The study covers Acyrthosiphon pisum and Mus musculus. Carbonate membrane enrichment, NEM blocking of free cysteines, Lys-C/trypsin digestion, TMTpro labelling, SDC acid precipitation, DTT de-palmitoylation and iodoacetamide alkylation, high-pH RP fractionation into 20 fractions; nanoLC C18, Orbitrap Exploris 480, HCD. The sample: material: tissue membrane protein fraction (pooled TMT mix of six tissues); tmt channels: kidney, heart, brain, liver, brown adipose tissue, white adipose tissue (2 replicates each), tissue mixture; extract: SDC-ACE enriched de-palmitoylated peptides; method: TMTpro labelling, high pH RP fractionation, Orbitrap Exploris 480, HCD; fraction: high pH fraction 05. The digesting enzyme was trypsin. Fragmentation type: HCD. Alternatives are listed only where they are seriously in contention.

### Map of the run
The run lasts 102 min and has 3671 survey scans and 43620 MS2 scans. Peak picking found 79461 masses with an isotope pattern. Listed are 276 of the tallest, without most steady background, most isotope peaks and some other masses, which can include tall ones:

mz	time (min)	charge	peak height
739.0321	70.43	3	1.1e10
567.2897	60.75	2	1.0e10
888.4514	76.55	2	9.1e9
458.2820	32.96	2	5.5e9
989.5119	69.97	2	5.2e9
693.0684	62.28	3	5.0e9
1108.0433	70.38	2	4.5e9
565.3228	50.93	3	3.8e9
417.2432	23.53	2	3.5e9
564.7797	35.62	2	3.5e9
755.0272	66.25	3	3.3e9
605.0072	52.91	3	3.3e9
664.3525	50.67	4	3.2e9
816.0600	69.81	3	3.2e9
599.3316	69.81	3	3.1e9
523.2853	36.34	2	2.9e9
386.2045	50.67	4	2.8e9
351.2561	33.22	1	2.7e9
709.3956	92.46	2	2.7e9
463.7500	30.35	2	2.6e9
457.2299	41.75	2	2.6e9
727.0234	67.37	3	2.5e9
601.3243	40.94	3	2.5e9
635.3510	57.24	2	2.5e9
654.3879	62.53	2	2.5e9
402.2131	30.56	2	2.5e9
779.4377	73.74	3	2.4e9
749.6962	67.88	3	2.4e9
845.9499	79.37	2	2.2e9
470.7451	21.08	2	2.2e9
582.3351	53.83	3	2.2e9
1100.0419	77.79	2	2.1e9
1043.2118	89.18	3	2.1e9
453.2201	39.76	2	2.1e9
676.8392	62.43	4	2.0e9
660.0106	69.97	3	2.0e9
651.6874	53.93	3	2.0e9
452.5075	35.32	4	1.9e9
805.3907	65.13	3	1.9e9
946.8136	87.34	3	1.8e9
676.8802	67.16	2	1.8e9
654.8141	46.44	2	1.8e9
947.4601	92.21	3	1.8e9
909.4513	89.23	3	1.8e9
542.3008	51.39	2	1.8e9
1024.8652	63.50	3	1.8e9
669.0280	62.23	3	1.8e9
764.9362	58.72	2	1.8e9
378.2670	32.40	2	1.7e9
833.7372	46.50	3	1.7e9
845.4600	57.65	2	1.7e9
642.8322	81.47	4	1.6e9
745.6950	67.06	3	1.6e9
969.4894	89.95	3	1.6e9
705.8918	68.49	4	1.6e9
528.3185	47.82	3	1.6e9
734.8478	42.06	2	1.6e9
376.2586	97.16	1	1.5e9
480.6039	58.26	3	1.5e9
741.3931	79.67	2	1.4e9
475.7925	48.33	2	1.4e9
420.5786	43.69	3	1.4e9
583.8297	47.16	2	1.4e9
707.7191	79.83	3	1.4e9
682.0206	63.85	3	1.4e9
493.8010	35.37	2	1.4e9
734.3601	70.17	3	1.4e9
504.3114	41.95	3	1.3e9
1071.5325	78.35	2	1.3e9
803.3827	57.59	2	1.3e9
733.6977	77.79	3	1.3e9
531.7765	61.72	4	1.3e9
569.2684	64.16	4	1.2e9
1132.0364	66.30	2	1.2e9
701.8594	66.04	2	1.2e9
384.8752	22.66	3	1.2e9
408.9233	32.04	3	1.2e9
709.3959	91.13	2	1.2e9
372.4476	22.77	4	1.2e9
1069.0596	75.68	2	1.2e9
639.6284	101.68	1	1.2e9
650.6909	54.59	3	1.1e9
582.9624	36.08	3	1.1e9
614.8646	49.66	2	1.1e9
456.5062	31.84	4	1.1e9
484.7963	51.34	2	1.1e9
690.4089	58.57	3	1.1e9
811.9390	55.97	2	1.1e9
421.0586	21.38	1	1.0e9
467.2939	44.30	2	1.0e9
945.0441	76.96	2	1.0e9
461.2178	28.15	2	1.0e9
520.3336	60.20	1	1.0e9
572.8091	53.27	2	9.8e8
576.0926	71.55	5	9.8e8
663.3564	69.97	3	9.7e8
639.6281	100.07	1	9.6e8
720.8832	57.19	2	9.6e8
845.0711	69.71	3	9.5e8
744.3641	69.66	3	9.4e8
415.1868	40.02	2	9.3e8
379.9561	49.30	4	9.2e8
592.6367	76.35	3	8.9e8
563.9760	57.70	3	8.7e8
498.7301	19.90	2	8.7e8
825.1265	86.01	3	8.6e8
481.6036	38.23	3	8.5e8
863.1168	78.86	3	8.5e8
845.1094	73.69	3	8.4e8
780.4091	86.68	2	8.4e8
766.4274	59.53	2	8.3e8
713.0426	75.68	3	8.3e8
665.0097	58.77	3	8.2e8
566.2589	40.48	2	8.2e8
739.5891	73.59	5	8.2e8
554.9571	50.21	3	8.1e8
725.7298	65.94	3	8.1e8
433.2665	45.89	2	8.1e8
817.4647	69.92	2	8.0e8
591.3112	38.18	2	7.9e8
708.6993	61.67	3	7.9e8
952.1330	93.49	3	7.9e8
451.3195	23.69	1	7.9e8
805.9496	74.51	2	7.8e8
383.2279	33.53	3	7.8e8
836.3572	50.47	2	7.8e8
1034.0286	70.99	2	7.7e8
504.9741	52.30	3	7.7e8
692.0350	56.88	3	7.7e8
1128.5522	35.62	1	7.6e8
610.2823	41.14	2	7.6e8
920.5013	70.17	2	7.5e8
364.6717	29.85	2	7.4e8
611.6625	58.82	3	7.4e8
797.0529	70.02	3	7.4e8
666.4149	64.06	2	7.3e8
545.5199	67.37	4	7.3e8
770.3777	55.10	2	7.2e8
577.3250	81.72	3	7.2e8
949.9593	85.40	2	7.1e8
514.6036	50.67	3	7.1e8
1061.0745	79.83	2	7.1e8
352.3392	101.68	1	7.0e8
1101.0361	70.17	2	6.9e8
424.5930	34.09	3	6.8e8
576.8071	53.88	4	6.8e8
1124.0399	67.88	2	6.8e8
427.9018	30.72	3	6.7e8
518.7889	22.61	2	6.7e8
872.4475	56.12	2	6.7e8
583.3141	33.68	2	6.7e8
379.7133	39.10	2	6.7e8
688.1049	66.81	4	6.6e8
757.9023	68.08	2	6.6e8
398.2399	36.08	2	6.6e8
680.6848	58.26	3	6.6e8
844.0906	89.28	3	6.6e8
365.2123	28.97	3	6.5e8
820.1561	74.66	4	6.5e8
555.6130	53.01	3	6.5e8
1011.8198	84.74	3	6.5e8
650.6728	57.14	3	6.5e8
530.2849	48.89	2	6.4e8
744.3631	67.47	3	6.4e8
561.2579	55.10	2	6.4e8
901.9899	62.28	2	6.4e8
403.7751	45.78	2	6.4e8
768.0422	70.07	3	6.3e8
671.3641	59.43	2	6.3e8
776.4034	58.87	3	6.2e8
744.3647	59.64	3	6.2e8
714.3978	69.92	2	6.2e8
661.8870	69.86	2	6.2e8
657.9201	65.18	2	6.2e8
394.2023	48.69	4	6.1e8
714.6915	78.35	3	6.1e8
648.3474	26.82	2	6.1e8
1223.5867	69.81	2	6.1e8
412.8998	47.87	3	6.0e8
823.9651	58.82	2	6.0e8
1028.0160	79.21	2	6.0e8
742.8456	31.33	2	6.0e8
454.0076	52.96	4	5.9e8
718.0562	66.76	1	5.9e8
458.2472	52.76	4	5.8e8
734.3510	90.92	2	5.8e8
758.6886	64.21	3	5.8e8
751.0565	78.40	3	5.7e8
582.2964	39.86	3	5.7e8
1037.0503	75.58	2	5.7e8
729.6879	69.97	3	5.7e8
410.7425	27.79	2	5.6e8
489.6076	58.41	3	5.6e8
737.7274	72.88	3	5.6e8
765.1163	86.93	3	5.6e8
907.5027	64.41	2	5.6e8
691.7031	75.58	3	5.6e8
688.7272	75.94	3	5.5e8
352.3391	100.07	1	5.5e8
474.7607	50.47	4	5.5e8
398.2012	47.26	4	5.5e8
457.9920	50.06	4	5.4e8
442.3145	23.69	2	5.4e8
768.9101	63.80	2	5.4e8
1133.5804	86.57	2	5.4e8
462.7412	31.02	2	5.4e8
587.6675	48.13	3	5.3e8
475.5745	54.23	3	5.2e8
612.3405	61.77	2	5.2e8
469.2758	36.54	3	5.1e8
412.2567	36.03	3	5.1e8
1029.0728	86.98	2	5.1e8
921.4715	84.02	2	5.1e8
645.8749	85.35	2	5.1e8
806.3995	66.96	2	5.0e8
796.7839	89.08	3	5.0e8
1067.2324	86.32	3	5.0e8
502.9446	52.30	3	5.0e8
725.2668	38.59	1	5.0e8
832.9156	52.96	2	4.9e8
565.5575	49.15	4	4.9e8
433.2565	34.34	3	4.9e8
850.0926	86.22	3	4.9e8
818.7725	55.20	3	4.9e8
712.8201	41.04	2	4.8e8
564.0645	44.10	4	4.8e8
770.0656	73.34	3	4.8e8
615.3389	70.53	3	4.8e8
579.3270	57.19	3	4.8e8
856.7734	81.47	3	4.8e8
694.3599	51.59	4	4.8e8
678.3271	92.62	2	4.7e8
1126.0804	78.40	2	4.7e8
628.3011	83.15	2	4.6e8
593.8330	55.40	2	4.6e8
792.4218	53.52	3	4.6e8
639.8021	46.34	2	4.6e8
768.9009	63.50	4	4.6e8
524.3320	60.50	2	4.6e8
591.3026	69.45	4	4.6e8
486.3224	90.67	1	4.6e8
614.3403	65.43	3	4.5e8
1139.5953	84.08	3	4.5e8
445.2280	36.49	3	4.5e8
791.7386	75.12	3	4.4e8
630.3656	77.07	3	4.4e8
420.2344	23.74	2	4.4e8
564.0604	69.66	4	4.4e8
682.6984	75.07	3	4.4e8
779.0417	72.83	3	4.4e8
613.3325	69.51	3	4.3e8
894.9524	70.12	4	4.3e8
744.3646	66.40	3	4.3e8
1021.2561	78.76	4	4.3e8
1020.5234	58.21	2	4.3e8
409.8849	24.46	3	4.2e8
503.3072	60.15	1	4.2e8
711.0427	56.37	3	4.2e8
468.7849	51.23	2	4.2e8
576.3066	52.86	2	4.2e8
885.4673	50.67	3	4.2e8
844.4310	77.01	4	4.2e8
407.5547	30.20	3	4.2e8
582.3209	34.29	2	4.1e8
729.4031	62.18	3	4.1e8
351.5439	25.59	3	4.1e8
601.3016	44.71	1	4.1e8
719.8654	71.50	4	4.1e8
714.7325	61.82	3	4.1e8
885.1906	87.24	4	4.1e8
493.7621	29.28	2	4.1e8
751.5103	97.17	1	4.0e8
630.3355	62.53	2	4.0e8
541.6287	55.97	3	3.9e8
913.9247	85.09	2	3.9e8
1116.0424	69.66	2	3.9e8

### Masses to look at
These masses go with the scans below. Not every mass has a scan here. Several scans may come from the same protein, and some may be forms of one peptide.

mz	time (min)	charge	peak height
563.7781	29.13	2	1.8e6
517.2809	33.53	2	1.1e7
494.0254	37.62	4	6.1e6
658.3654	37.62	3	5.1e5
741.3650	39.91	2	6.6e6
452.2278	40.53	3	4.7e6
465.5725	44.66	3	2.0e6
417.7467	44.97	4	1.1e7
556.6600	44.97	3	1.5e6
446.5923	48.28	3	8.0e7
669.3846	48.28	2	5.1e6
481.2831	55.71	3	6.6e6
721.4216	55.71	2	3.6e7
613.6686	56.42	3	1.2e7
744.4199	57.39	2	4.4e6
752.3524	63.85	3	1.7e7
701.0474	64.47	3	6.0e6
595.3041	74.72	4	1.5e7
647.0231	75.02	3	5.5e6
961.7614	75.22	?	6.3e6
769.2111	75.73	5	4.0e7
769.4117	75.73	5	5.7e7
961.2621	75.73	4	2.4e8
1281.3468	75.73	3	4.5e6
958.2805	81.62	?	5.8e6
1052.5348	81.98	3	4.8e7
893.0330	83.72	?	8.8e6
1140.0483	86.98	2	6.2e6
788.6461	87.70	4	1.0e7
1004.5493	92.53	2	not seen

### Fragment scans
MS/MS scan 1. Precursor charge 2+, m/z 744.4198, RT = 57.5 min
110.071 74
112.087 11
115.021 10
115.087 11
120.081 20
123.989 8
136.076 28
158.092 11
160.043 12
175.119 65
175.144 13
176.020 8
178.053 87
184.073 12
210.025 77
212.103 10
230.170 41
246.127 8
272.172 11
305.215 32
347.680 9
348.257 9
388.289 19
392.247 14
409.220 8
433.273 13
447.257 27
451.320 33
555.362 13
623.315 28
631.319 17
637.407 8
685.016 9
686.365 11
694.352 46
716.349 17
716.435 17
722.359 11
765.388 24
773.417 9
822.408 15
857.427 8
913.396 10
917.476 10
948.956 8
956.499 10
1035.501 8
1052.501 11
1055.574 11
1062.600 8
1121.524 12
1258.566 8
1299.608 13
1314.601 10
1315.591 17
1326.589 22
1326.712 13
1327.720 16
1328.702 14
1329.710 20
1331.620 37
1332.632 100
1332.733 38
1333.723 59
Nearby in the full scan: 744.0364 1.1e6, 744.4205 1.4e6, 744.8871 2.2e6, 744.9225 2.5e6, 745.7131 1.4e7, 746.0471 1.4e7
Matched peaks: y1 at 175.119, y8 at 857.427, y9 at 956.499, y10 at 1055.574, b1 at 433.273, b7 at 1062.600, y1-NH3 at 158.092, y4-NH3 at 409.220, immonium R-NH3 at 112.087, tag ion at 305.215
Top candidate: (+304.21)-QVVC(+57.02)TIGPPGR
Probability: 0.90
Source protein: Papilin (Papln, Q9EPX2)

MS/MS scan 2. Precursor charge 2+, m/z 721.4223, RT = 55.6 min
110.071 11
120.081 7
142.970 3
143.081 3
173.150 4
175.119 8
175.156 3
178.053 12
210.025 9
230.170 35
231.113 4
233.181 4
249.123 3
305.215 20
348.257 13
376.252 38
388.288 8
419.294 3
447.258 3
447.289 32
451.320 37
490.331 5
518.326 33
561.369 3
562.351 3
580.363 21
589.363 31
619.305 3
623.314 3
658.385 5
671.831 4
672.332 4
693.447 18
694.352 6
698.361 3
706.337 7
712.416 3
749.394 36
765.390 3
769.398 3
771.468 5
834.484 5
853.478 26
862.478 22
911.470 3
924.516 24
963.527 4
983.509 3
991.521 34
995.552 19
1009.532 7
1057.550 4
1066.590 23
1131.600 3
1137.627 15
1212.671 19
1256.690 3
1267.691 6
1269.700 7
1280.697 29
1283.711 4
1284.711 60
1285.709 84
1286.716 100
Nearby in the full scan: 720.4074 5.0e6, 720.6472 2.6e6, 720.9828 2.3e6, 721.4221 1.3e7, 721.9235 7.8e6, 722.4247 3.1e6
Matched peaks: y1 at 451.320, y2 at 580.363, y3 at 693.447, y4 at 853.478, y5 at 924.516, y6 at 995.552, y7 at 1066.590, b1 at 376.252, b2 at 447.289, b3 at 518.326, b4 at 589.363, b5 at 749.394, b6 at 862.478, b7 at 991.521, y2-H2O at 562.351, a1 at 348.257, a2 at 419.294, a3 at 490.331, a4 at 561.369, a6 at 834.484, a7 at 963.527, p-H2O 2+ at 712.416, internal AA at 143.081, tag ion at 305.215
Top candidate: (+304.21)-AAAAC(+57.02)LEK(+304.21)
Probability: 0.99
Source protein: Protein unc-45 homolog A (Unc45a, Q99KD5)

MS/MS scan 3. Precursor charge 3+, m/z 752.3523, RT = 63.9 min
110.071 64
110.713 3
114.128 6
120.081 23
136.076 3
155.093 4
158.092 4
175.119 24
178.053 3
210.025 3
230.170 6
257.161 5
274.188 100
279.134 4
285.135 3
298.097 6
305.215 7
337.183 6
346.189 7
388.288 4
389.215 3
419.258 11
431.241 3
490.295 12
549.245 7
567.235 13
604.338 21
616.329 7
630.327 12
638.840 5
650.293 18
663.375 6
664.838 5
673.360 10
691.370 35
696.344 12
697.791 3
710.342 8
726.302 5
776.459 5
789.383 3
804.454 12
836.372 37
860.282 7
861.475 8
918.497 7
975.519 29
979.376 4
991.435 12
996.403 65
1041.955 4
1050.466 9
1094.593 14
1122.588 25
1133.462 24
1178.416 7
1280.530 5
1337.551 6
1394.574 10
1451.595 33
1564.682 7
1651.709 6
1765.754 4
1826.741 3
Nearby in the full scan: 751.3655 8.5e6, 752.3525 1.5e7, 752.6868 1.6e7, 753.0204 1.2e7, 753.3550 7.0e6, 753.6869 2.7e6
Matched peaks: y1 at 175.119, y2 at 274.188, y3 at 389.215, y4 at 549.245, y5 at 650.293, y6 at 836.372, y7 at 996.403, y8 at 1133.462, y8 2+ at 567.235, y9 at 1280.530, y10 at 1337.551, y11 at 1394.574, y11 2+ at 697.791, y12 at 1451.595, y12 2+ at 726.302, y13 at 1564.682, y14 at 1651.709, y15 at 1765.754, b1 at 419.258, b2 at 490.295, b3 at 604.338, b4 at 691.370, b5 at 804.454, b6 at 861.475, b7 at 918.497, b8 at 975.519, b9 at 1122.588, b10 2+ at 630.327, b11 2+ at 710.342, b15 2+ at 991.435, y1-NH3 at 158.092, y2-NH3 at 257.161, y7-NH3 at 979.376, b4-H2O at 673.360, a4 at 663.375, a5 at 776.459, a9 at 1094.593, internal FH at 285.135, internal HC(+57.02) at 298.097, immonium H at 110.071, immonium F at 120.081, tag ion at 305.215
Top candidate: (+304.21)-NANSLGGGFHC(+57.02)WTC(+57.02)DVR
Probability: 0.99
Source protein: Glycine amidinotransferase, mitochondrial (Gatm, Q9D964)

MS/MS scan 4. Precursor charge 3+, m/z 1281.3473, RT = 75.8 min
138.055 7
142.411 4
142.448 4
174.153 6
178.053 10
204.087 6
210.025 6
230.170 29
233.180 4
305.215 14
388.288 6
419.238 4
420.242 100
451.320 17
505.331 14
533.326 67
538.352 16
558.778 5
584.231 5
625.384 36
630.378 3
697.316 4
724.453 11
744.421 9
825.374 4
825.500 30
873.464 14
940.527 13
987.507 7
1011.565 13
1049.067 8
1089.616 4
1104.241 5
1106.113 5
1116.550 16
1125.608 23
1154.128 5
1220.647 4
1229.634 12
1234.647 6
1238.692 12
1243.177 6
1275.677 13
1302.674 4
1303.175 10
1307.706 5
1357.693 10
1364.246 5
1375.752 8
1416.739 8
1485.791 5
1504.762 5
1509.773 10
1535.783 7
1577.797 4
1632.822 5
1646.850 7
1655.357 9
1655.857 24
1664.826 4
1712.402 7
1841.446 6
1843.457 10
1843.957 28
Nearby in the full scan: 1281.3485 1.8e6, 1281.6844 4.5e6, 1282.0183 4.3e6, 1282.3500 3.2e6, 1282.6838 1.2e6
Matched peaks: y1 at 451.320, y2 at 538.352, y3 at 625.384, y4 at 724.453, y5 at 825.500, y6 at 940.527, y7 at 1011.565, y8 at 1125.608, y9 at 1238.692, y10 at 1375.752, y11 at 1535.783, y12 at 1664.826, y13 2+ at 1049.067, y16 2+ at 1243.177, y23 2+ at 1655.357, b1 at 420.242, b2 at 533.326, b3 at 630.378, b4 at 744.421, b5 at 873.464, b6 at 987.507, b7 at 1116.550, b8 at 1229.634, b9 at 1357.693, b10 at 1504.762, b11 at 1632.822, b13 2+ at 1089.616, b14 2+ at 1154.128, b16 2+ at 1302.674, y23-NH3 2+ at 1646.850, a2 at 505.331, p-NH3 3+ at 1275.677, internal PNENE at 584.231, internal PNENEL at 697.316, tag ion at 305.215, b16 2+ isotope at 1303.175, y23 2+ isotope at 1655.857
Top candidate: (+304.21)-DIPNENELQFQIK(+304.21)EC(+57.02)HLNADTVSSK(+304.21)
Probability: 0.99
Source protein: AP-2 complex subunit beta (Ap2b1, Q9DBG3)

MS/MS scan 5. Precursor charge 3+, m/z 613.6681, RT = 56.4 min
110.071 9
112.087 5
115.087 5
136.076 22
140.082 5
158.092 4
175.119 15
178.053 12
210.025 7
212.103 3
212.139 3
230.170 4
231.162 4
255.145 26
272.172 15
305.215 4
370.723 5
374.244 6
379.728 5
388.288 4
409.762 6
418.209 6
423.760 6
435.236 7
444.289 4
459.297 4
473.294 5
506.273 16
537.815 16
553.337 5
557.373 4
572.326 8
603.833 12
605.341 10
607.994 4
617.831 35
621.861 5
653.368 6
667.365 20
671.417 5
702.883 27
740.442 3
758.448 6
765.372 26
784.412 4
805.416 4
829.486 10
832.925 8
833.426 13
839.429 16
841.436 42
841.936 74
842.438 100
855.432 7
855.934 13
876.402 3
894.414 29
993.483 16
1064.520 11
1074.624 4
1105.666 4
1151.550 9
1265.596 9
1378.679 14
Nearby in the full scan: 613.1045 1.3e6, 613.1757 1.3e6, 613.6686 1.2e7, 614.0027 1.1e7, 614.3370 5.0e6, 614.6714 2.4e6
Matched peaks: y1 at 175.119, y2 at 272.172, y3 at 435.236, y4 at 506.273, y5 at 605.341, y6 at 765.372, y7 at 894.414, y8 at 993.483, y9 at 1064.520, y10 at 1151.550, y11 at 1265.596, y12 at 1378.679, b1 2+ at 231.162, b5 2+ at 423.760, b6 2+ at 473.294, b7 at 1074.624, b7 2+ at 537.815, b8 2+ at 617.831, b9 2+ at 667.365, b10 2+ at 702.883, b11 2+ at 784.412, y1-NH3 at 158.092, y2-NH3 at 255.145, y3-NH3 at 418.209, y7-H2O at 876.402, b2-NH3 at 557.373, b3-NH3 at 671.417, b4-NH3 at 758.448, b4-NH3 2+ at 379.728, b5-NH3 at 829.486, p-NH3 3+ at 607.994, immonium R-NH3 at 112.087, immonium Y at 136.076, tag ion at 305.215
Top candidate: (+304.21)-RLNSAVEC(+57.02)VAYPR
Probability: 0.99
Source protein: Adenylyltransferase and sulfurtransferase MOCS3 (Mocs3, A2BDX3)

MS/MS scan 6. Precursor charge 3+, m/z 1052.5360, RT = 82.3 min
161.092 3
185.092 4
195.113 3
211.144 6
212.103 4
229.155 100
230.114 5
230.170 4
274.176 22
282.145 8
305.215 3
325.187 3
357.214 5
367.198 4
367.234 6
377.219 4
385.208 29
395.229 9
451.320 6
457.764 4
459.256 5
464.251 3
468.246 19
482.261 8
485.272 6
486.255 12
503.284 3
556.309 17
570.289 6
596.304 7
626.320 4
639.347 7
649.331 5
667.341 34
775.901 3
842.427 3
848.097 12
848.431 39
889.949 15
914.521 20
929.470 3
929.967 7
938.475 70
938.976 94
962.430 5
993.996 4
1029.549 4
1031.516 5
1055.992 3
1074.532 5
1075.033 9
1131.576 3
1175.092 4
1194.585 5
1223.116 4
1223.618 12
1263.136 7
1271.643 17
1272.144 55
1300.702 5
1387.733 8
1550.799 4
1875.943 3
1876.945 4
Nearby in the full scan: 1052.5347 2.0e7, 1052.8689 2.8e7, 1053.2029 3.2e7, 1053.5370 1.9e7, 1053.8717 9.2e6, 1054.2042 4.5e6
Matched peaks: b15 2+ at 889.949, b16 at 1875.943, b16 2+ at 938.475, b16-H2O 2+ at 929.470, b16-NH3 2+ at 929.967, tag ion at 305.215, b16 2+ isotope at 938.976, b16 isotope at 1876.945
Top candidate: (+304.21)-AHVDGGQRGPGGQQEPDWHRAGATIPR as its M+1 isotope
Probability: 0.45
Source protein: Papilin (Papln, Q9EPX2), if the peptide is right

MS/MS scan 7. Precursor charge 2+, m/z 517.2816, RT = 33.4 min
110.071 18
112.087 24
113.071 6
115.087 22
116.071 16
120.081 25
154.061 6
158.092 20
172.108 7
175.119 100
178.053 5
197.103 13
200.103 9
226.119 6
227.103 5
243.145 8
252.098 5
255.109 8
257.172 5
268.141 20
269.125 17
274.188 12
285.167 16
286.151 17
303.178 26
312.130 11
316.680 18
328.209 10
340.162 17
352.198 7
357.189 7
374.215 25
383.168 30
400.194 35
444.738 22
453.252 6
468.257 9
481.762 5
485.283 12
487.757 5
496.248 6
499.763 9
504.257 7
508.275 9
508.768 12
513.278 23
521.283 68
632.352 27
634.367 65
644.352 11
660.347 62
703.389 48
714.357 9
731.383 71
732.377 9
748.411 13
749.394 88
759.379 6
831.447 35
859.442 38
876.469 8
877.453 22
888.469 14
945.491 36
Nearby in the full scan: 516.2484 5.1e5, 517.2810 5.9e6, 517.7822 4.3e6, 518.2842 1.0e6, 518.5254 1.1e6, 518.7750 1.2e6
Matched peaks: y1 at 175.119, y2 at 303.178, y3 at 374.215, y4 at 521.283, y5 at 634.367, y6 at 749.394, y7 2+ at 453.252, y8 2+ at 481.762, b3 at 285.167, b4 at 400.194, b5 at 513.278, b6 at 660.347, b7 at 731.383, b8 at 859.442, y1-NH3 at 158.092, y2-NH3 at 286.151, y3-NH3 at 357.189, y4-NH3 at 504.257, y7-NH3 at 888.469, y7-NH3 2+ at 444.738, y8-NH3 at 945.491, b3-NH3 at 268.141, b4-NH3 at 383.168, b5-NH3 at 496.248, b7-NH3 at 714.357, a3 at 257.172, a5 at 485.283, a6 at 632.352, a7 at 703.389, a8 at 831.447, p-H2O 2+ at 508.275, p-NH3 2+ at 508.768, internal AQ-CO at 172.108, internal AQ at 200.103, immonium R-NH3 at 112.087, immonium F at 120.081
Top candidate: AGRDIFAQR
Probability: 0.99
Source protein: Glycine amidinotransferase, mitochondrial (Gatm, Q9D964)

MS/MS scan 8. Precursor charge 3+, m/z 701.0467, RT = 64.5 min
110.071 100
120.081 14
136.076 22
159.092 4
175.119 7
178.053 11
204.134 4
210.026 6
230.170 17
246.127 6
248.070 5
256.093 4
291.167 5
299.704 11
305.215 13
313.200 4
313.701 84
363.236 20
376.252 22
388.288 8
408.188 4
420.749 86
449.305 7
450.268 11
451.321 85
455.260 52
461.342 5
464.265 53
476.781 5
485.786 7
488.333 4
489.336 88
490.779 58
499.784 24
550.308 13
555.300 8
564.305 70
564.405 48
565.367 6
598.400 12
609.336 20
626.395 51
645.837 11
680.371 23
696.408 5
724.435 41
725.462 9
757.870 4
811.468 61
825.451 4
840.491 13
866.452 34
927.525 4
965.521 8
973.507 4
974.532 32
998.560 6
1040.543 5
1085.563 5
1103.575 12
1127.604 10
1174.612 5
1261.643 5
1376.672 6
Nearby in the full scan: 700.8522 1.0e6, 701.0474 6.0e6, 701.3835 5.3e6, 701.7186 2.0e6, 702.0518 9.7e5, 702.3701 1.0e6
Matched peaks: y1 at 451.321, y2 at 564.405, y3 at 724.435, y4 at 811.468, y5 at 974.532, y6 at 1103.575, y7 at 1174.612, y8 at 1261.643, y9 at 1376.672, b1 at 376.252, b2 at 489.336, b3 at 626.395, b3 2+ at 313.701, b4 at 725.462, b4 2+ at 363.236, b5 at 840.491, b5 2+ at 420.749, b6 at 927.525, b6 2+ at 464.265, b7 at 998.560, b7 2+ at 499.784, b8 at 1127.604, b8 2+ at 564.305, b9 2+ at 645.837, y6-H2O at 1085.563, b6-H2O 2+ at 455.260, b7-H2O 2+ at 490.779, b8-H2O 2+ at 555.300, a2 at 461.342, a3 at 598.400, internal SC(+57.02) at 248.070, immonium H at 110.071, immonium Y at 136.076, tag ion at 305.215
Top candidate: (+304.21)-ALHVDSAEYSC(+57.02)LK(+304.21)
Probability: 0.99
Source protein: COUP transcription factor 2 (Nr2f2, P43135) (or a close relative)

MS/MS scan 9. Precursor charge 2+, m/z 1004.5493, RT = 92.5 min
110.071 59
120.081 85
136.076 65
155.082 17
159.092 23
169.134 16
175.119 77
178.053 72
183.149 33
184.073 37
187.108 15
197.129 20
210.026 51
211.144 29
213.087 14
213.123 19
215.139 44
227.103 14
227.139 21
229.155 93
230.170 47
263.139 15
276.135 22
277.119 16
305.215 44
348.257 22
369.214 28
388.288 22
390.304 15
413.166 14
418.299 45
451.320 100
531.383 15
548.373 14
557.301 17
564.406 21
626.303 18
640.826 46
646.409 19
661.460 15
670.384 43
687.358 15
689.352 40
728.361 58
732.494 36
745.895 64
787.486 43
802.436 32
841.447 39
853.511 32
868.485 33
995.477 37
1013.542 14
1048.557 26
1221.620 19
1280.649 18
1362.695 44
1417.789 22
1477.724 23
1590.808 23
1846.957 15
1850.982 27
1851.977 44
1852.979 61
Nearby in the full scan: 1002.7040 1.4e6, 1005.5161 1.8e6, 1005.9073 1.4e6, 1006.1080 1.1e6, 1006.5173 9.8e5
Matched peaks: y1 at 175.119, y7 at 787.486, y12 at 1362.695, y13 at 1477.724, y14 at 1590.808, b1 at 418.299, b2 at 531.383, b3 at 646.409, b8 at 1221.620, a1 at 390.304, tag ion at 305.215
Top candidate: (+304.21)-LLDTEETDLMLAALR
Probability: 0.90
Source protein: Protein unc-45 homolog A (Unc45a, Q99KD5)

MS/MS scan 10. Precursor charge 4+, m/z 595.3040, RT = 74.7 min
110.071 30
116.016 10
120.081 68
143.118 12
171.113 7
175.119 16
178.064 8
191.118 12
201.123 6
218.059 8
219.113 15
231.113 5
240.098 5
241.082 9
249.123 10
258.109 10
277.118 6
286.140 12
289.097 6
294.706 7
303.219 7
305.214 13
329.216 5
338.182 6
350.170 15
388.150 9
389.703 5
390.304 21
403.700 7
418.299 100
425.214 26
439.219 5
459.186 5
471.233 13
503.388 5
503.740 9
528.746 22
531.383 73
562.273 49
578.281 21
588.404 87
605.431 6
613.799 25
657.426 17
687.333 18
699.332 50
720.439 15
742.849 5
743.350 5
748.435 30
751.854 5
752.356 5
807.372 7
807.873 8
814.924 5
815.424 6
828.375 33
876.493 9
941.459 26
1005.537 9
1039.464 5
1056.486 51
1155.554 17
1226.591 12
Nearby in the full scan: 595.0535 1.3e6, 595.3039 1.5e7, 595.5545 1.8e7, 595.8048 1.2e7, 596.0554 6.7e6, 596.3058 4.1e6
Matched peaks: y1 at 175.119, y2 at 338.182, y3 at 425.214, y4 at 562.273, y5 at 699.332, y5 2+ at 350.170, y6 at 828.375, y7 at 941.459, y7 2+ at 471.233, y8 at 1056.486, y8 2+ at 528.746, y9 at 1155.554, y9 2+ at 578.281, y10 at 1226.591, y10 2+ at 613.799, y11 2+ at 687.333, y12 2+ at 751.854, b1 at 418.299, b2 at 531.383, b3 at 588.404, b4 at 748.435, b5 at 876.493, b6 at 1005.537, y8-NH3 at 1039.464, y12-H2O 2+ at 742.849, y13-NH3 2+ at 807.372, a1 at 390.304, a2 at 503.388, a4 at 720.439, internal LG-CO at 143.118, internal LG at 171.113, internal FA-CO at 191.118, internal GC(+57.02) at 218.059, internal FA at 219.113, internal QE-H2O at 240.098, internal EF-CO at 249.123, internal QE at 258.109, internal EF at 277.118, internal AVD at 286.140, internal C(+57.02)Q at 289.097, immonium H at 110.071, immonium F at 120.081, tag ion at 305.214, y12-H2O 2+ isotope at 743.350, y12 2+ isotope at 752.356, y13-NH3 2+ isotope at 807.873
Top candidate: (+304.21)-LLGC(+57.02)QEFAVDLEHHSYR
Probability: 0.99
Source protein: Exosome complex component 10 (Exosc10, P56960)

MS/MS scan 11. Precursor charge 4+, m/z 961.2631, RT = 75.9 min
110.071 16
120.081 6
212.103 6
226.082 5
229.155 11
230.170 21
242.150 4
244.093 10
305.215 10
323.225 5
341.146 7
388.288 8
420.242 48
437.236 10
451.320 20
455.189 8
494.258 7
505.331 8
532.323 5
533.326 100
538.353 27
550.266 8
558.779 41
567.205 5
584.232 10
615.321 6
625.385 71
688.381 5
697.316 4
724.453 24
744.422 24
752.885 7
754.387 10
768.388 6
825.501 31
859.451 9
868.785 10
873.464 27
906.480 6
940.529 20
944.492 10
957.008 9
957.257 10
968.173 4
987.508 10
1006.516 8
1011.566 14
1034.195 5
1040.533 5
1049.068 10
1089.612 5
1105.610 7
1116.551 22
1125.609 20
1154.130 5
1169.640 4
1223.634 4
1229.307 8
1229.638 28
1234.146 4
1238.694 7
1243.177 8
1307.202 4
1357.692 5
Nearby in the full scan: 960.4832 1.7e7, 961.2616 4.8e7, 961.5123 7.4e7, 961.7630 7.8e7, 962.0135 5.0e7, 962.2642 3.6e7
Same neutral mass as scan 4, in a different charge state and at about the same time. The peaks in common include that scan's y4, y5, y6, y7, y8, y9, y13 2+ and y16 2+.
Matched peaks: y1 at 451.320, y2 at 538.353, y3 at 625.385, y4 at 724.453, y5 at 825.501, y6 at 940.529, y7 at 1011.566, y8 at 1125.609, y9 at 1238.694, y10 2+ at 688.381, y11 2+ at 768.388, y13 2+ at 1049.068, y14 2+ at 1105.610, y15 2+ at 1169.640, y16 2+ at 1243.177, y17 2+ at 1307.202, b1 at 420.242, b2 at 533.326, b4 at 744.422, b5 at 873.464, b6 at 987.508, b7 at 1116.551, b8 at 1229.638, b9 at 1357.692, b13 2+ at 1089.612, b14 2+ at 1154.130, b15 2+ at 1234.146, b16 3+ at 868.785, b17 3+ at 906.480, b18 3+ at 944.492, b19 3+ at 968.173, b20 3+ at 1006.516, a2 at 505.331, p-NH3 4+ at 957.008, internal PN at 212.103, internal NE-H2O at 226.082, internal LQ at 242.150, internal NE at 244.093, internal PNE at 341.146, internal PNEN at 455.189, internal PNENE at 584.232, internal PNENEL at 697.316, immonium H at 110.071, immonium F at 120.081, tag ion at 305.215, p-NH3 4+ isotope at 957.257
Top candidate: (+304.21)-DIPNENELQFQIK(+304.21)EC(+57.02)HLNADTVSSK(+304.21)
Probability: 0.99
Source protein: AP-2 complex subunit beta (Ap2b1, Q9DBG3)

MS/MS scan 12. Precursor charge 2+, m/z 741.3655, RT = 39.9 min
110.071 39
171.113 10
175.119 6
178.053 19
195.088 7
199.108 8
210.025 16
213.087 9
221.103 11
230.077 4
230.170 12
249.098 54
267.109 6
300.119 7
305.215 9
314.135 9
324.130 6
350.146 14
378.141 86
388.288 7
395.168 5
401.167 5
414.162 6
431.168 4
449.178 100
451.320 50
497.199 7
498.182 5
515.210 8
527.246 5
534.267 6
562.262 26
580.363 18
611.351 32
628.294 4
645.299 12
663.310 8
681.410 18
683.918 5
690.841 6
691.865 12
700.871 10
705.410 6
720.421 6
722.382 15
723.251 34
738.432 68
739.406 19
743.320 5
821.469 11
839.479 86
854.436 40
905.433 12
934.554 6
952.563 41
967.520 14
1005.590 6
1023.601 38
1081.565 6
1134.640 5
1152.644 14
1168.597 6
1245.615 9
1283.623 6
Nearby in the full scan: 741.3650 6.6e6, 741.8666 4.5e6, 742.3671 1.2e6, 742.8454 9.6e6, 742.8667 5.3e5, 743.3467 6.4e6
Matched peaks: y1 at 451.320, y2 at 611.351, y3 at 739.406, y4 at 854.436, y5 at 967.520, y6 at 1081.565, y7 at 1168.597, y8 at 1283.623, y9 2+ at 690.841, b2 at 199.108, b3 at 314.135, b4 at 401.167, b5 at 515.210, b6 at 628.294, b7 at 743.320, y3-NH3 at 722.382, b5-H2O at 497.199, b5-NH3 at 498.182, a2 at 171.113, internal PDS at 300.119, internal PDSN at 414.162, internal PDSNL at 527.246, tag ion at 305.215
Top candidate: TPDSNLDQC(+57.02)K(+304.21)
Probability: 0.99
Source protein: High affinity cationic amino acid transporter 1 (Slc7a1, Q09143)

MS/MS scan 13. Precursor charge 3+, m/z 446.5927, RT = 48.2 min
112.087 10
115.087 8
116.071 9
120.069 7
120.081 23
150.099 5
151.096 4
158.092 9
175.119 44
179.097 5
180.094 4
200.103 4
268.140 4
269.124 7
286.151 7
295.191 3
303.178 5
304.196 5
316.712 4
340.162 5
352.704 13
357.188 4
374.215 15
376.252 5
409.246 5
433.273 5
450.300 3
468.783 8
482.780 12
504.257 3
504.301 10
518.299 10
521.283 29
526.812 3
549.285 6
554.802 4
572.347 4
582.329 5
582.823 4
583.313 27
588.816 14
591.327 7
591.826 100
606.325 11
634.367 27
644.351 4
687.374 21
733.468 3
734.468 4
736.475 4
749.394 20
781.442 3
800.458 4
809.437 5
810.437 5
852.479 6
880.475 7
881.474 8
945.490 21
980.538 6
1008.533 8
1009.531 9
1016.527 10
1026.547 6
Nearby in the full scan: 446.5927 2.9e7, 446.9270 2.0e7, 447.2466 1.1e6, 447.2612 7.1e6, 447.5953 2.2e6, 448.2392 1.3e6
Compared with scan 7, the neutral mass is about 304.21 Da heavier. Recurring here: that scan's y1, y2, y3, y4, y5 and y6.
Matched peaks: y1 at 175.119, y2 at 303.178, y3 at 374.215, y4 at 521.283, y5 at 634.367, y6 at 749.394, b1 at 376.252, b2 at 433.273, b3 2+ at 295.191, b4 2+ at 352.704, b5 2+ at 409.246, b6 2+ at 482.780, b7 2+ at 518.299, b8 2+ at 582.329, y1-NH3 at 158.092, y2-NH3 at 286.151, y3-NH3 at 357.188, y3-NH3 2+ at 179.097, y4-NH3 at 504.257, y8-NH3 at 945.490, b3-NH3 at 572.347, b4-NH3 at 687.374, b5-NH3 at 800.458, internal AQ at 200.103, immonium R-NH3 at 112.087, immonium F at 120.081
Top candidate: (+304.21)-AGRDIFAQR
Probability: 0.99
Source protein: Glycine amidinotransferase, mitochondrial (Gatm, Q9D964)

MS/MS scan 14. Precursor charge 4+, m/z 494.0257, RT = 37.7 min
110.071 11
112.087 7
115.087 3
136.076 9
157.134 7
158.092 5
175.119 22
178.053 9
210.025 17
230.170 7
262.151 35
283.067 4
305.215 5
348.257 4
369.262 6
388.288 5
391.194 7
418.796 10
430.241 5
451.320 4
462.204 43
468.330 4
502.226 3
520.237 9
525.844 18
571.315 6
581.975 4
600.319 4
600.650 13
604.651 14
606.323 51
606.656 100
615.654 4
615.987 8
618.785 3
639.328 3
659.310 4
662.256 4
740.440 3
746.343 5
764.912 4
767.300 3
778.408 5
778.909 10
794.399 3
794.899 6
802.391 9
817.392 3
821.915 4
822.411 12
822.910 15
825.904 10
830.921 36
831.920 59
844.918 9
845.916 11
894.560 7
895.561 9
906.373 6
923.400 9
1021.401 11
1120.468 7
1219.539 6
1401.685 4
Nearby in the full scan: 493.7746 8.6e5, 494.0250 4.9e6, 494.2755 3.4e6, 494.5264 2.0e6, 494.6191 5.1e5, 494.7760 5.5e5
Matched peaks: y1 at 175.119, y2 at 262.151, y3 at 391.194, y4 at 520.237, y7 at 923.400, y7 2+ at 462.204, y10 2+ at 618.785, b1 2+ at 369.262, b2 2+ at 418.796, b3 2+ at 468.330, b4 2+ at 525.844, b9 3+ at 571.315, b10 3+ at 600.319, y1-NH3 at 158.092, y4-H2O at 502.226, y5-NH3 at 659.310, y6-NH3 at 746.343, y7-NH3 at 906.373, y8-NH3 at 1021.401, y9-NH3 at 1120.468, y10-NH3 at 1219.539, immonium R-NH3 at 112.087, tag ion at 305.215
Top candidate: (+304.21)-K(+304.21)VVDC(+57.02)SREESR
Probability: 0.99
Source protein: High affinity cationic amino acid transporter 1 (Slc7a1, Q09143)

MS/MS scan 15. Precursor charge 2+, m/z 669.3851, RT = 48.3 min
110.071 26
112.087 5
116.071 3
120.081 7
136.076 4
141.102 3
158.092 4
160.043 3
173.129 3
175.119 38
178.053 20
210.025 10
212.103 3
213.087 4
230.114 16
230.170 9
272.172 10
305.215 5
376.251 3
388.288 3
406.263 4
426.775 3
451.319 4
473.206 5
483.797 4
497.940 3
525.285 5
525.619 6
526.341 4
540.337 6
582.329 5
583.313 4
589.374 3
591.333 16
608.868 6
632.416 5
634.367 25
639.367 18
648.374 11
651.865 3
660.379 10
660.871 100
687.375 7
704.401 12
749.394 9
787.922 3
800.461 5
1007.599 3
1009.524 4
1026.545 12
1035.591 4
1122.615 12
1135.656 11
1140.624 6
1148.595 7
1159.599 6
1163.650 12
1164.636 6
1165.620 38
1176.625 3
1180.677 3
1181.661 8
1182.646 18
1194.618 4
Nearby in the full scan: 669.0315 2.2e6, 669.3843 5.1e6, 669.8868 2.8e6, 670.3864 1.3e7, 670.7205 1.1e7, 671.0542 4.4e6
Same neutral mass as scan 13, at another charge and at about the same time. Recurring here: that scan's b1, b8 2+, y1, y5 and y6.
Matched peaks: y1 at 175.119, y5 at 634.367, y6 at 749.394, b1 at 376.251, b3 at 589.374, b4 at 704.401, b7 at 1035.591, b8 at 1163.650, b8 2+ at 582.329, y1-NH3 at 158.092, b4-NH3 at 687.375, b5-NH3 at 800.461, a7 at 1007.599, a8 at 1135.656, p-H2O 2+ at 660.379, p-NH3 2+ at 660.871, immonium R-NH3 at 112.087, immonium F at 120.081, tag ion at 305.215
Top candidate: (+304.21)-AGRDIFAQR
Probability: 0.99
Source protein: Glycine amidinotransferase, mitochondrial (Gatm, Q9D964)

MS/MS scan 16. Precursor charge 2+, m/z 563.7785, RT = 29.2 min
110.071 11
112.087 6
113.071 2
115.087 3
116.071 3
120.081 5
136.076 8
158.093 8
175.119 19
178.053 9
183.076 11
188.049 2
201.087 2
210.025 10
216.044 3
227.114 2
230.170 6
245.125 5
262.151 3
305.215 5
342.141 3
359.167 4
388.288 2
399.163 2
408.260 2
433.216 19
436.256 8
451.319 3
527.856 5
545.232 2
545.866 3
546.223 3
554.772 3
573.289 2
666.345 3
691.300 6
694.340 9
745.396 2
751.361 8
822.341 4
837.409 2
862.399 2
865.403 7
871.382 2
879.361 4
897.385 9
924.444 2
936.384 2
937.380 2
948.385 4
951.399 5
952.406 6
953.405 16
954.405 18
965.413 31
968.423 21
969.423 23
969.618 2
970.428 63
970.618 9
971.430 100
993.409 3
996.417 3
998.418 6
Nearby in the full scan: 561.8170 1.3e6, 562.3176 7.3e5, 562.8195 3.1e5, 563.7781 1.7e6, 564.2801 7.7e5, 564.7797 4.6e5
Matched peaks: y1 at 175.119, y2 at 262.151, y4 at 433.216, y6 at 691.300, b1 at 436.256, b3 at 694.340, b4 at 751.361, b5 at 865.403, y1-NH3 at 158.093, y2-NH3 at 245.125, y3-NH3 at 359.167, y5-NH3 at 545.232, a1 at 408.260, a3 at 666.345, a5 at 837.409, p-H2O 2+ at 554.772, immonium R-NH3 at 112.087, tag ion at 305.215
Top candidate: (+304.21)-MEEGNSR
Probability: 0.98
Source protein: Serine incorporator 1 (Serinc1, Q9QZI8)

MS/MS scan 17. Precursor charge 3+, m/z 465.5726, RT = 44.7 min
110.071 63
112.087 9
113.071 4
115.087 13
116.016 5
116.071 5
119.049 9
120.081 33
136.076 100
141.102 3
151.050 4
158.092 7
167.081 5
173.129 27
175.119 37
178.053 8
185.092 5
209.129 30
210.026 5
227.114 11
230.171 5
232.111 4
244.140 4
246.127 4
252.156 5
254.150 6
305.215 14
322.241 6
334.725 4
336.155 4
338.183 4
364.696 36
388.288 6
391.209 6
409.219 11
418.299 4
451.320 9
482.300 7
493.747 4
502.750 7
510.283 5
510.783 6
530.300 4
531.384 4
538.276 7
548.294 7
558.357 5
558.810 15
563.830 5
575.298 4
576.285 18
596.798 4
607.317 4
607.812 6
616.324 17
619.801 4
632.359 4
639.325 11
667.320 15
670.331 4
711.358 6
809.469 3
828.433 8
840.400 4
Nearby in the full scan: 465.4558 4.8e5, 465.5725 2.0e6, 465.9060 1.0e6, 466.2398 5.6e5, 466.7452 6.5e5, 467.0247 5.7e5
Matched peaks: y1 at 175.119, y2 at 338.183, y3 at 409.219, y5 2+ at 364.696, y7 2+ at 502.750, y8 2+ at 576.285, b2 at 244.140, b3 at 391.209, b4 at 538.276, b5 at 667.320, b7 2+ at 493.747, y1-NH3 at 158.092, y4-NH3 at 548.294, y5-NH3 at 711.358, y6-NH3 at 840.400, b2-NH3 at 227.114, a4 at 510.283, a5 at 639.325, immonium R-NH3 at 112.087, immonium F at 120.081, immonium Y at 136.076
Top candidate: SRFFEYRAYR
Probability: 0.99
Source protein: Glycine amidinotransferase, mitochondrial (Gatm, Q9D964)

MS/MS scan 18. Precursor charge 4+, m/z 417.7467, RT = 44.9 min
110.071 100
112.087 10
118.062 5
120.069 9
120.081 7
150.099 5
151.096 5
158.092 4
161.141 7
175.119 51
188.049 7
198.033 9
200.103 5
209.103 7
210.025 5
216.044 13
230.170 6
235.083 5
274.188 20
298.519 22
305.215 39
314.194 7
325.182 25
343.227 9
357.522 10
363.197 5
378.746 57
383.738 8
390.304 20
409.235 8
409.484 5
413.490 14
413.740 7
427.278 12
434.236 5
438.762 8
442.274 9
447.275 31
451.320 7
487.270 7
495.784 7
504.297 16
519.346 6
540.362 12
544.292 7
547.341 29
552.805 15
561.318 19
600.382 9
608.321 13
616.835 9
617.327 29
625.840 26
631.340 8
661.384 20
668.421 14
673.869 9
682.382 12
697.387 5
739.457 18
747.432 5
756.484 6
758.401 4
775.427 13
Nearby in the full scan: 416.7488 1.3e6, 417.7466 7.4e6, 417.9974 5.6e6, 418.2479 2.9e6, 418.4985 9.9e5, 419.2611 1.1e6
Matched peaks: y1 at 175.119, y5 2+ at 343.227, y6 at 756.484, y6 2+ at 378.746, y7 2+ at 447.275, y7 3+ at 298.519, y8 2+ at 504.297, y9 2+ at 561.318, y10 2+ at 625.840, b2 at 547.341, b3 at 661.384, b4 at 775.427, b10 2+ at 747.432, y1-NH3 at 158.092, y2-NH3 at 314.194, y3-NH3 at 427.278, y4-NH3 at 540.362, y5-NH3 at 668.421, y6-NH3 at 739.457, y7-NH3 2+ at 438.762, y8-NH3 2+ at 495.784, y9-NH3 2+ at 552.805, y10-H2O 2+ at 616.835, y10-NH3 2+ at 617.327, b4-NH3 at 758.401, a1 at 390.304, a2 at 519.346, p-NH3 4+ at 413.490, internal AQ at 200.103, internal HA at 209.103, immonium H at 110.071, immonium R-NH3 at 112.087, tag ion at 305.215, p-NH3 4+ isotope at 413.740
Top candidate: (+304.21)-LENNHAQLLRR
Probability: 0.99
Source protein: Caveolae-associated protein 2 (Cavin2, Q63918)

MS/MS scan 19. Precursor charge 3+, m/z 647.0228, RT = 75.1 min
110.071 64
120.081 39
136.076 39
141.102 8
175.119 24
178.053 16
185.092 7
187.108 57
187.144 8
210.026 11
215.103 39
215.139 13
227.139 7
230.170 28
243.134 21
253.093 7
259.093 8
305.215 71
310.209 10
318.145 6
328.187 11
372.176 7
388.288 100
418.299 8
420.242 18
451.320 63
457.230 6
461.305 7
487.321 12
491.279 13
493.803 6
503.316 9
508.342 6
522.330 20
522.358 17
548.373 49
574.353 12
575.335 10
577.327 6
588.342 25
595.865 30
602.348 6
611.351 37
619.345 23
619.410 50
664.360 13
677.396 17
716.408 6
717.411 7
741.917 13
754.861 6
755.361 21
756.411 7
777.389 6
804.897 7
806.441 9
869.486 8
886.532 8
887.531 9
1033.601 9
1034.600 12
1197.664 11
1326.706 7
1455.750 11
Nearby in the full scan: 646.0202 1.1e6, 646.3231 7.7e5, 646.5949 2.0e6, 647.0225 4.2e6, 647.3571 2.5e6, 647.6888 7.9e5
Matched peaks: y1 at 451.320, y2 at 611.351, y3 2+ at 522.330, y4 2+ at 595.865, y5 2+ at 677.396, y6 2+ at 741.917, y7 2+ at 806.441, b2 at 215.103, b3 at 328.187, b4 at 457.230, a2 at 187.108, internal IEE at 372.176, immonium F at 120.081, immonium Y at 136.076, tag ion at 305.215
Top candidate: DVIEEYFK(+304.21)C(+57.02)K(+304.21)
Probability: 0.99
Source protein: Small ribosomal subunit protein eS12 (Rps12, P63323)

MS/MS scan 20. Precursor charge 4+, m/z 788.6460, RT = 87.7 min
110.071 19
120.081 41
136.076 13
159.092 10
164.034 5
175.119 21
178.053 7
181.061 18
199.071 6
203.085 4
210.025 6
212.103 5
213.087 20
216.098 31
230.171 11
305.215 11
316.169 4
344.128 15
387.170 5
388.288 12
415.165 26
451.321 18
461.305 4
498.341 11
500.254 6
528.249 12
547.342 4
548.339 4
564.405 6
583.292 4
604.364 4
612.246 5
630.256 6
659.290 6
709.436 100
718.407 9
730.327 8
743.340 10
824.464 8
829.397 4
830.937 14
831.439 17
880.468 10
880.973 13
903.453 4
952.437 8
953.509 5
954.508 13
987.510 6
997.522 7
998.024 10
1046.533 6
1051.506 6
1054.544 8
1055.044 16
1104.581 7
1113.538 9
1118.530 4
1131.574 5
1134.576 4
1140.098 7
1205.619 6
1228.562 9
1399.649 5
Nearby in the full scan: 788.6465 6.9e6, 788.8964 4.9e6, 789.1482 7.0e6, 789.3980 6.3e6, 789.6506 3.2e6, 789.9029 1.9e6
Matched peaks: y1 at 175.119, y4 at 498.341, y6 at 709.436, y7 at 824.464, y8 at 953.509, y9 at 1113.538, y10 at 1228.562, y11 2+ at 830.937, y12 2+ at 880.468, y14 2+ at 997.522, y15 2+ at 1054.544, b2 at 216.098, b6 at 630.256, b7 at 743.340, b2-NH3 at 199.071, b6-H2O at 612.246, internal MA at 203.085, internal PN at 212.103, internal PD at 213.087, internal MAI at 316.169, internal PDM at 344.128, internal PDMA at 415.165, internal PDMAI at 528.249, internal K(+304.21)D at 548.339, internal PDMAIM at 659.290, immonium F at 120.081, tag ion at 305.215, y11 2+ isotope at 831.439, y12 2+ isotope at 880.973, y14 2+ isotope at 998.024, y15 2+ isotope at 1055.044
Top candidate: SQPDMAIMAVNSFVK(+304.21)DC(+57.02)EDPNPLIR
Probability: 0.99
Source protein: AP-2 complex subunit beta (Ap2b1, Q9DBG3)

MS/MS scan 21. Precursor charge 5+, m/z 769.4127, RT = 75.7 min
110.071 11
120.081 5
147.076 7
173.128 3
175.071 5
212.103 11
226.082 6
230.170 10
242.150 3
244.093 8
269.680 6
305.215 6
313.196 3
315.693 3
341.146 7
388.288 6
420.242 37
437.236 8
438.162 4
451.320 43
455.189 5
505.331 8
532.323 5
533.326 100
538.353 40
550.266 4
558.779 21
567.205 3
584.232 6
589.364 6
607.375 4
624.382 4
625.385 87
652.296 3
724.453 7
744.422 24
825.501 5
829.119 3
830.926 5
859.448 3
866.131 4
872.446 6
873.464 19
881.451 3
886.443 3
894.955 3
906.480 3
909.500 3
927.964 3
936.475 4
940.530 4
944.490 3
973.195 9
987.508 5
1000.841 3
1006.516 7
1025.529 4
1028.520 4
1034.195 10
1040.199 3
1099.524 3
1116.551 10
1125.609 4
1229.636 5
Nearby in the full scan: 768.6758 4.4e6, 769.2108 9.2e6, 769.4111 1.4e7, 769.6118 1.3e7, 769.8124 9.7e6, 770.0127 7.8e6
Matched peaks: y1 at 451.320, y2 at 538.353, y2 2+ at 269.680, y3 at 625.385, y3 2+ at 313.196, y4 at 724.453, y5 at 825.501, y6 at 940.530, y8 at 1125.609, y16 3+ at 829.119, y18 3+ at 909.500, b1 at 420.242, b2 at 533.326, b4 at 744.422, b5 at 873.464, b6 at 987.508, b7 at 1116.551, b8 at 1229.636, b17 3+ at 906.480, b18 3+ at 944.490, b20 3+ at 1006.516, b21 3+ at 1040.199, y3-H2O at 607.375, b7-NH3 at 1099.524, a2 at 505.331, internal SS-CO at 147.076, internal SS at 175.071, internal PN at 212.103, internal NE-H2O at 226.082, internal LQ at 242.150, internal NE at 244.093, internal PNE at 341.146, internal PNEN at 455.189, internal PNENE at 584.232, internal K(+304.21)EC(+57.02)H at 859.448, immonium H at 110.071, immonium F at 120.081, tag ion at 305.215
Top candidate: (+304.21)-DIPNENELQFQIK(+304.21)EC(+57.02)HLNADTVSSK(+304.21) as its M+1 isotope
Probability: 0.98
Source protein: AP-2 complex subunit beta (Ap2b1, Q9DBG3)

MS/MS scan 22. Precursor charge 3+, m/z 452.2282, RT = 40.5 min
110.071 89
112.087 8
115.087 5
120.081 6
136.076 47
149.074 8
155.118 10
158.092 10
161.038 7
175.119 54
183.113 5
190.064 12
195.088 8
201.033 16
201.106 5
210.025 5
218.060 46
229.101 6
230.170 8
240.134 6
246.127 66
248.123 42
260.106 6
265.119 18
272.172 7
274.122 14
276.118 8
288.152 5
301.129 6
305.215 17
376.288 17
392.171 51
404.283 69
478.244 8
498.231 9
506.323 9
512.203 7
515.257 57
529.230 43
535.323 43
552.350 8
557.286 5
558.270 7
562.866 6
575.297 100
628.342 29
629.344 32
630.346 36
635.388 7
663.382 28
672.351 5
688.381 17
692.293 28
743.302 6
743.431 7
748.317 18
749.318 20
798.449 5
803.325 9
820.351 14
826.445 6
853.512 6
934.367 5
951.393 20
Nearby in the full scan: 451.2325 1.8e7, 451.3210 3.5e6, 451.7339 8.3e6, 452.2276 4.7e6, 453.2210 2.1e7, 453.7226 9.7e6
Matched peaks: y1 at 175.119, y3 at 392.171, y4 at 529.230, y4 2+ at 265.119, y5 at 692.293, y6 at 820.351, y6 3+ at 274.122, y7 at 951.393, b1 at 404.283, b2 at 535.323, b3 at 663.382, b4 at 826.445, y1-NH3 at 158.092, y4-NH3 at 512.203, y6-NH3 at 803.325, y7-NH3 at 934.367, a1 at 376.288, a3 at 635.388, a4 at 798.449, internal GC(+57.02)-CO at 190.064, internal HG at 195.088, internal GC(+57.02) at 218.060, internal MQ at 260.106, internal YH at 301.129, immonium H at 110.071, immonium R-NH3 at 112.087, immonium Y at 136.076, tag ion at 305.215
Top candidate: (+304.21)-VMQYHGC(+57.02)R
Probability: 0.99
Source protein: Exosome complex component 10 (Exosc10, P56960)

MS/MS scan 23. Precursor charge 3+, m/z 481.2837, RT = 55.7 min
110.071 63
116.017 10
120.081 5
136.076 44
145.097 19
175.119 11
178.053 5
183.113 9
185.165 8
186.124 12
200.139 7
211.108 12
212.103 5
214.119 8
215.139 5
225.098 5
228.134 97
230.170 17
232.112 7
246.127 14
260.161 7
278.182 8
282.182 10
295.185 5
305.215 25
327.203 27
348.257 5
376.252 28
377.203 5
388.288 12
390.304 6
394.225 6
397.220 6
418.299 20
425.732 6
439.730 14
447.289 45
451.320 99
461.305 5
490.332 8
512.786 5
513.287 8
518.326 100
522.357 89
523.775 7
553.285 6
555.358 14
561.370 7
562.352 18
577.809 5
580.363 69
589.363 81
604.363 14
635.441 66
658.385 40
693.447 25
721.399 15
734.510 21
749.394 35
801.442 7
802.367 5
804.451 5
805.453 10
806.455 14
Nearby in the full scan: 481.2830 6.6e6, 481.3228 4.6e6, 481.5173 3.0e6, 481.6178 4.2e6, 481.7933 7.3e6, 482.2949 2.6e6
The same neutral mass as scan 2, at another charge and at about the same time. Shared peaks include that scan's b1, b2, b3, b4, b5, y1, y2 and y3.
Matched peaks: y1 at 451.320, y2 at 580.363, y3 at 693.447, b1 at 376.252, b2 at 447.289, b3 at 518.326, b4 at 589.363, b5 at 749.394, y2-H2O at 562.352, a1 at 348.257, a3 at 490.332, a4 at 561.370, a5 at 721.399, internal AAA at 214.119, tag ion at 305.215
Top candidate: (+304.21)-AAAAC(+57.02)LEK(+304.21)
Probability: 0.99
Source protein: Protein unc-45 homolog A (Unc45a, Q99KD5)

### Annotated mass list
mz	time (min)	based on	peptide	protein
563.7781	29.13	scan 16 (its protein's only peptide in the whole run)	(+304.21)-MEEGNSR	Serinc1 (rests on one peptide)
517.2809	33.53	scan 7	AGRDIFAQR	Gatm
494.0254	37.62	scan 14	(+304.21)-K(+304.21)VVDC(+57.02)SREESR	Slc7a1
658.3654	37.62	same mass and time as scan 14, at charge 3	(+304.21)-K(+304.21)VVDC(+57.02)SREESR	Slc7a1
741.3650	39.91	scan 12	TPDSNLDQC(+57.02)K(+304.21)	Slc7a1
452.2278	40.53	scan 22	(+304.21)-VMQYHGC(+57.02)R	Exosc10
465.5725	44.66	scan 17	SRFFEYRAYR	Gatm
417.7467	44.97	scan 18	(+304.21)-LENNHAQLLRR	Cavin2
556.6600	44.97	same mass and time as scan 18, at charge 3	(+304.21)-LENNHAQLLRR	Cavin2
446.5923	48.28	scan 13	(+304.21)-AGRDIFAQR	Gatm
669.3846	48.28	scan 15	(+304.21)-AGRDIFAQR	Gatm
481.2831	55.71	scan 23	(+304.21)-AAAAC(+57.02)LEK(+304.21)	Unc45a
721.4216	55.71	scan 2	(+304.21)-AAAAC(+57.02)LEK(+304.21)	Unc45a
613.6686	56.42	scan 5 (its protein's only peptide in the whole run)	(+304.21)-RLNSAVEC(+57.02)VAYPR	Mocs3 (rests on one peptide)
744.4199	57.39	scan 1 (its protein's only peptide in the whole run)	(+304.21)-QVVC(+57.02)TIGPPGR	Papln (rests on one peptide)
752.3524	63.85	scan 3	(+304.21)-NANSLGGGFHC(+57.02)WTC(+57.02)DVR	Gatm
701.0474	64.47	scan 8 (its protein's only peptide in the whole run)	(+304.21)-ALHVDSAEYSC(+57.02)LK(+304.21)	Nr2f2 (or a close relative) (rests on one peptide)
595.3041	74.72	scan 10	(+304.21)-LLGC(+57.02)QEFAVDLEHHSYR	Exosc10
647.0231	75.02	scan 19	DVIEEYFK(+304.21)C(+57.02)K(+304.21)	Rps12
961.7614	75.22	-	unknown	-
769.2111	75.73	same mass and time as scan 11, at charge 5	(+304.21)-DIPNENELQFQIK(+304.21)EC(+57.02)HLNADTVSSK(+304.21)	Ap2b1
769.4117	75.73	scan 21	(+304.21)-DIPNENELQFQIK(+304.21)EC(+57.02)HLNADTVSSK(+304.21) as its M+1 isotope	Ap2b1
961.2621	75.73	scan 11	(+304.21)-DIPNENELQFQIK(+304.21)EC(+57.02)HLNADTVSSK(+304.21)	Ap2b1
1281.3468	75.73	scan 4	(+304.21)-DIPNENELQFQIK(+304.21)EC(+57.02)HLNADTVSSK(+304.21)	Ap2b1
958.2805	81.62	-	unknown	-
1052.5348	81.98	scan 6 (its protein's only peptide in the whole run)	(+304.21)-AHVDGGQRGPGGQQEPDWHRAGATIPR as its M+1 isotope (only a guess)	Papln, if the peptide is right (rests on one peptide)
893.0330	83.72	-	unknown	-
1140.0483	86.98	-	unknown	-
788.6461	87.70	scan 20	SQPDMAIMAVNSFVK(+304.21)DC(+57.02)EDPNPLIR	Ap2b1
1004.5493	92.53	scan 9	(+304.21)-LLDTEETDLMLAALR	Unc45a

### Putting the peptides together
- Scans 2, 9 and 23: 2 peptides of Protein unc-45 homolog A (Unc45a, Q99KD5). These scans cover residues 203-217 and 923-930 of its 944 residues.
- Scans 3, 7, 13, 15 and 17: 3 peptides of Glycine amidinotransferase, mitochondrial (Gatm, Q9D964). These scans cover residues 188-197, 261-269 and 397-413 of its 423 residues.
- Scans 4, 11, 20 and 21: 2 peptides of AP-2 complex subunit beta (Ap2b1, Q9DBG3). These scans cover residues 79-103 and 843-867 of its 937 residues.
- Scans 10 and 22: 2 peptides of Exosome complex component 10 (Exosc10, P56960). These scans cover residues 87-94 and 304-320 of its 887 residues.
- Scans 12 and 14: 2 peptides of High affinity cationic amino acid transporter 1 (Slc7a1, Q09143). These scans cover residues 17-27 and 613-622 of its 622 residues.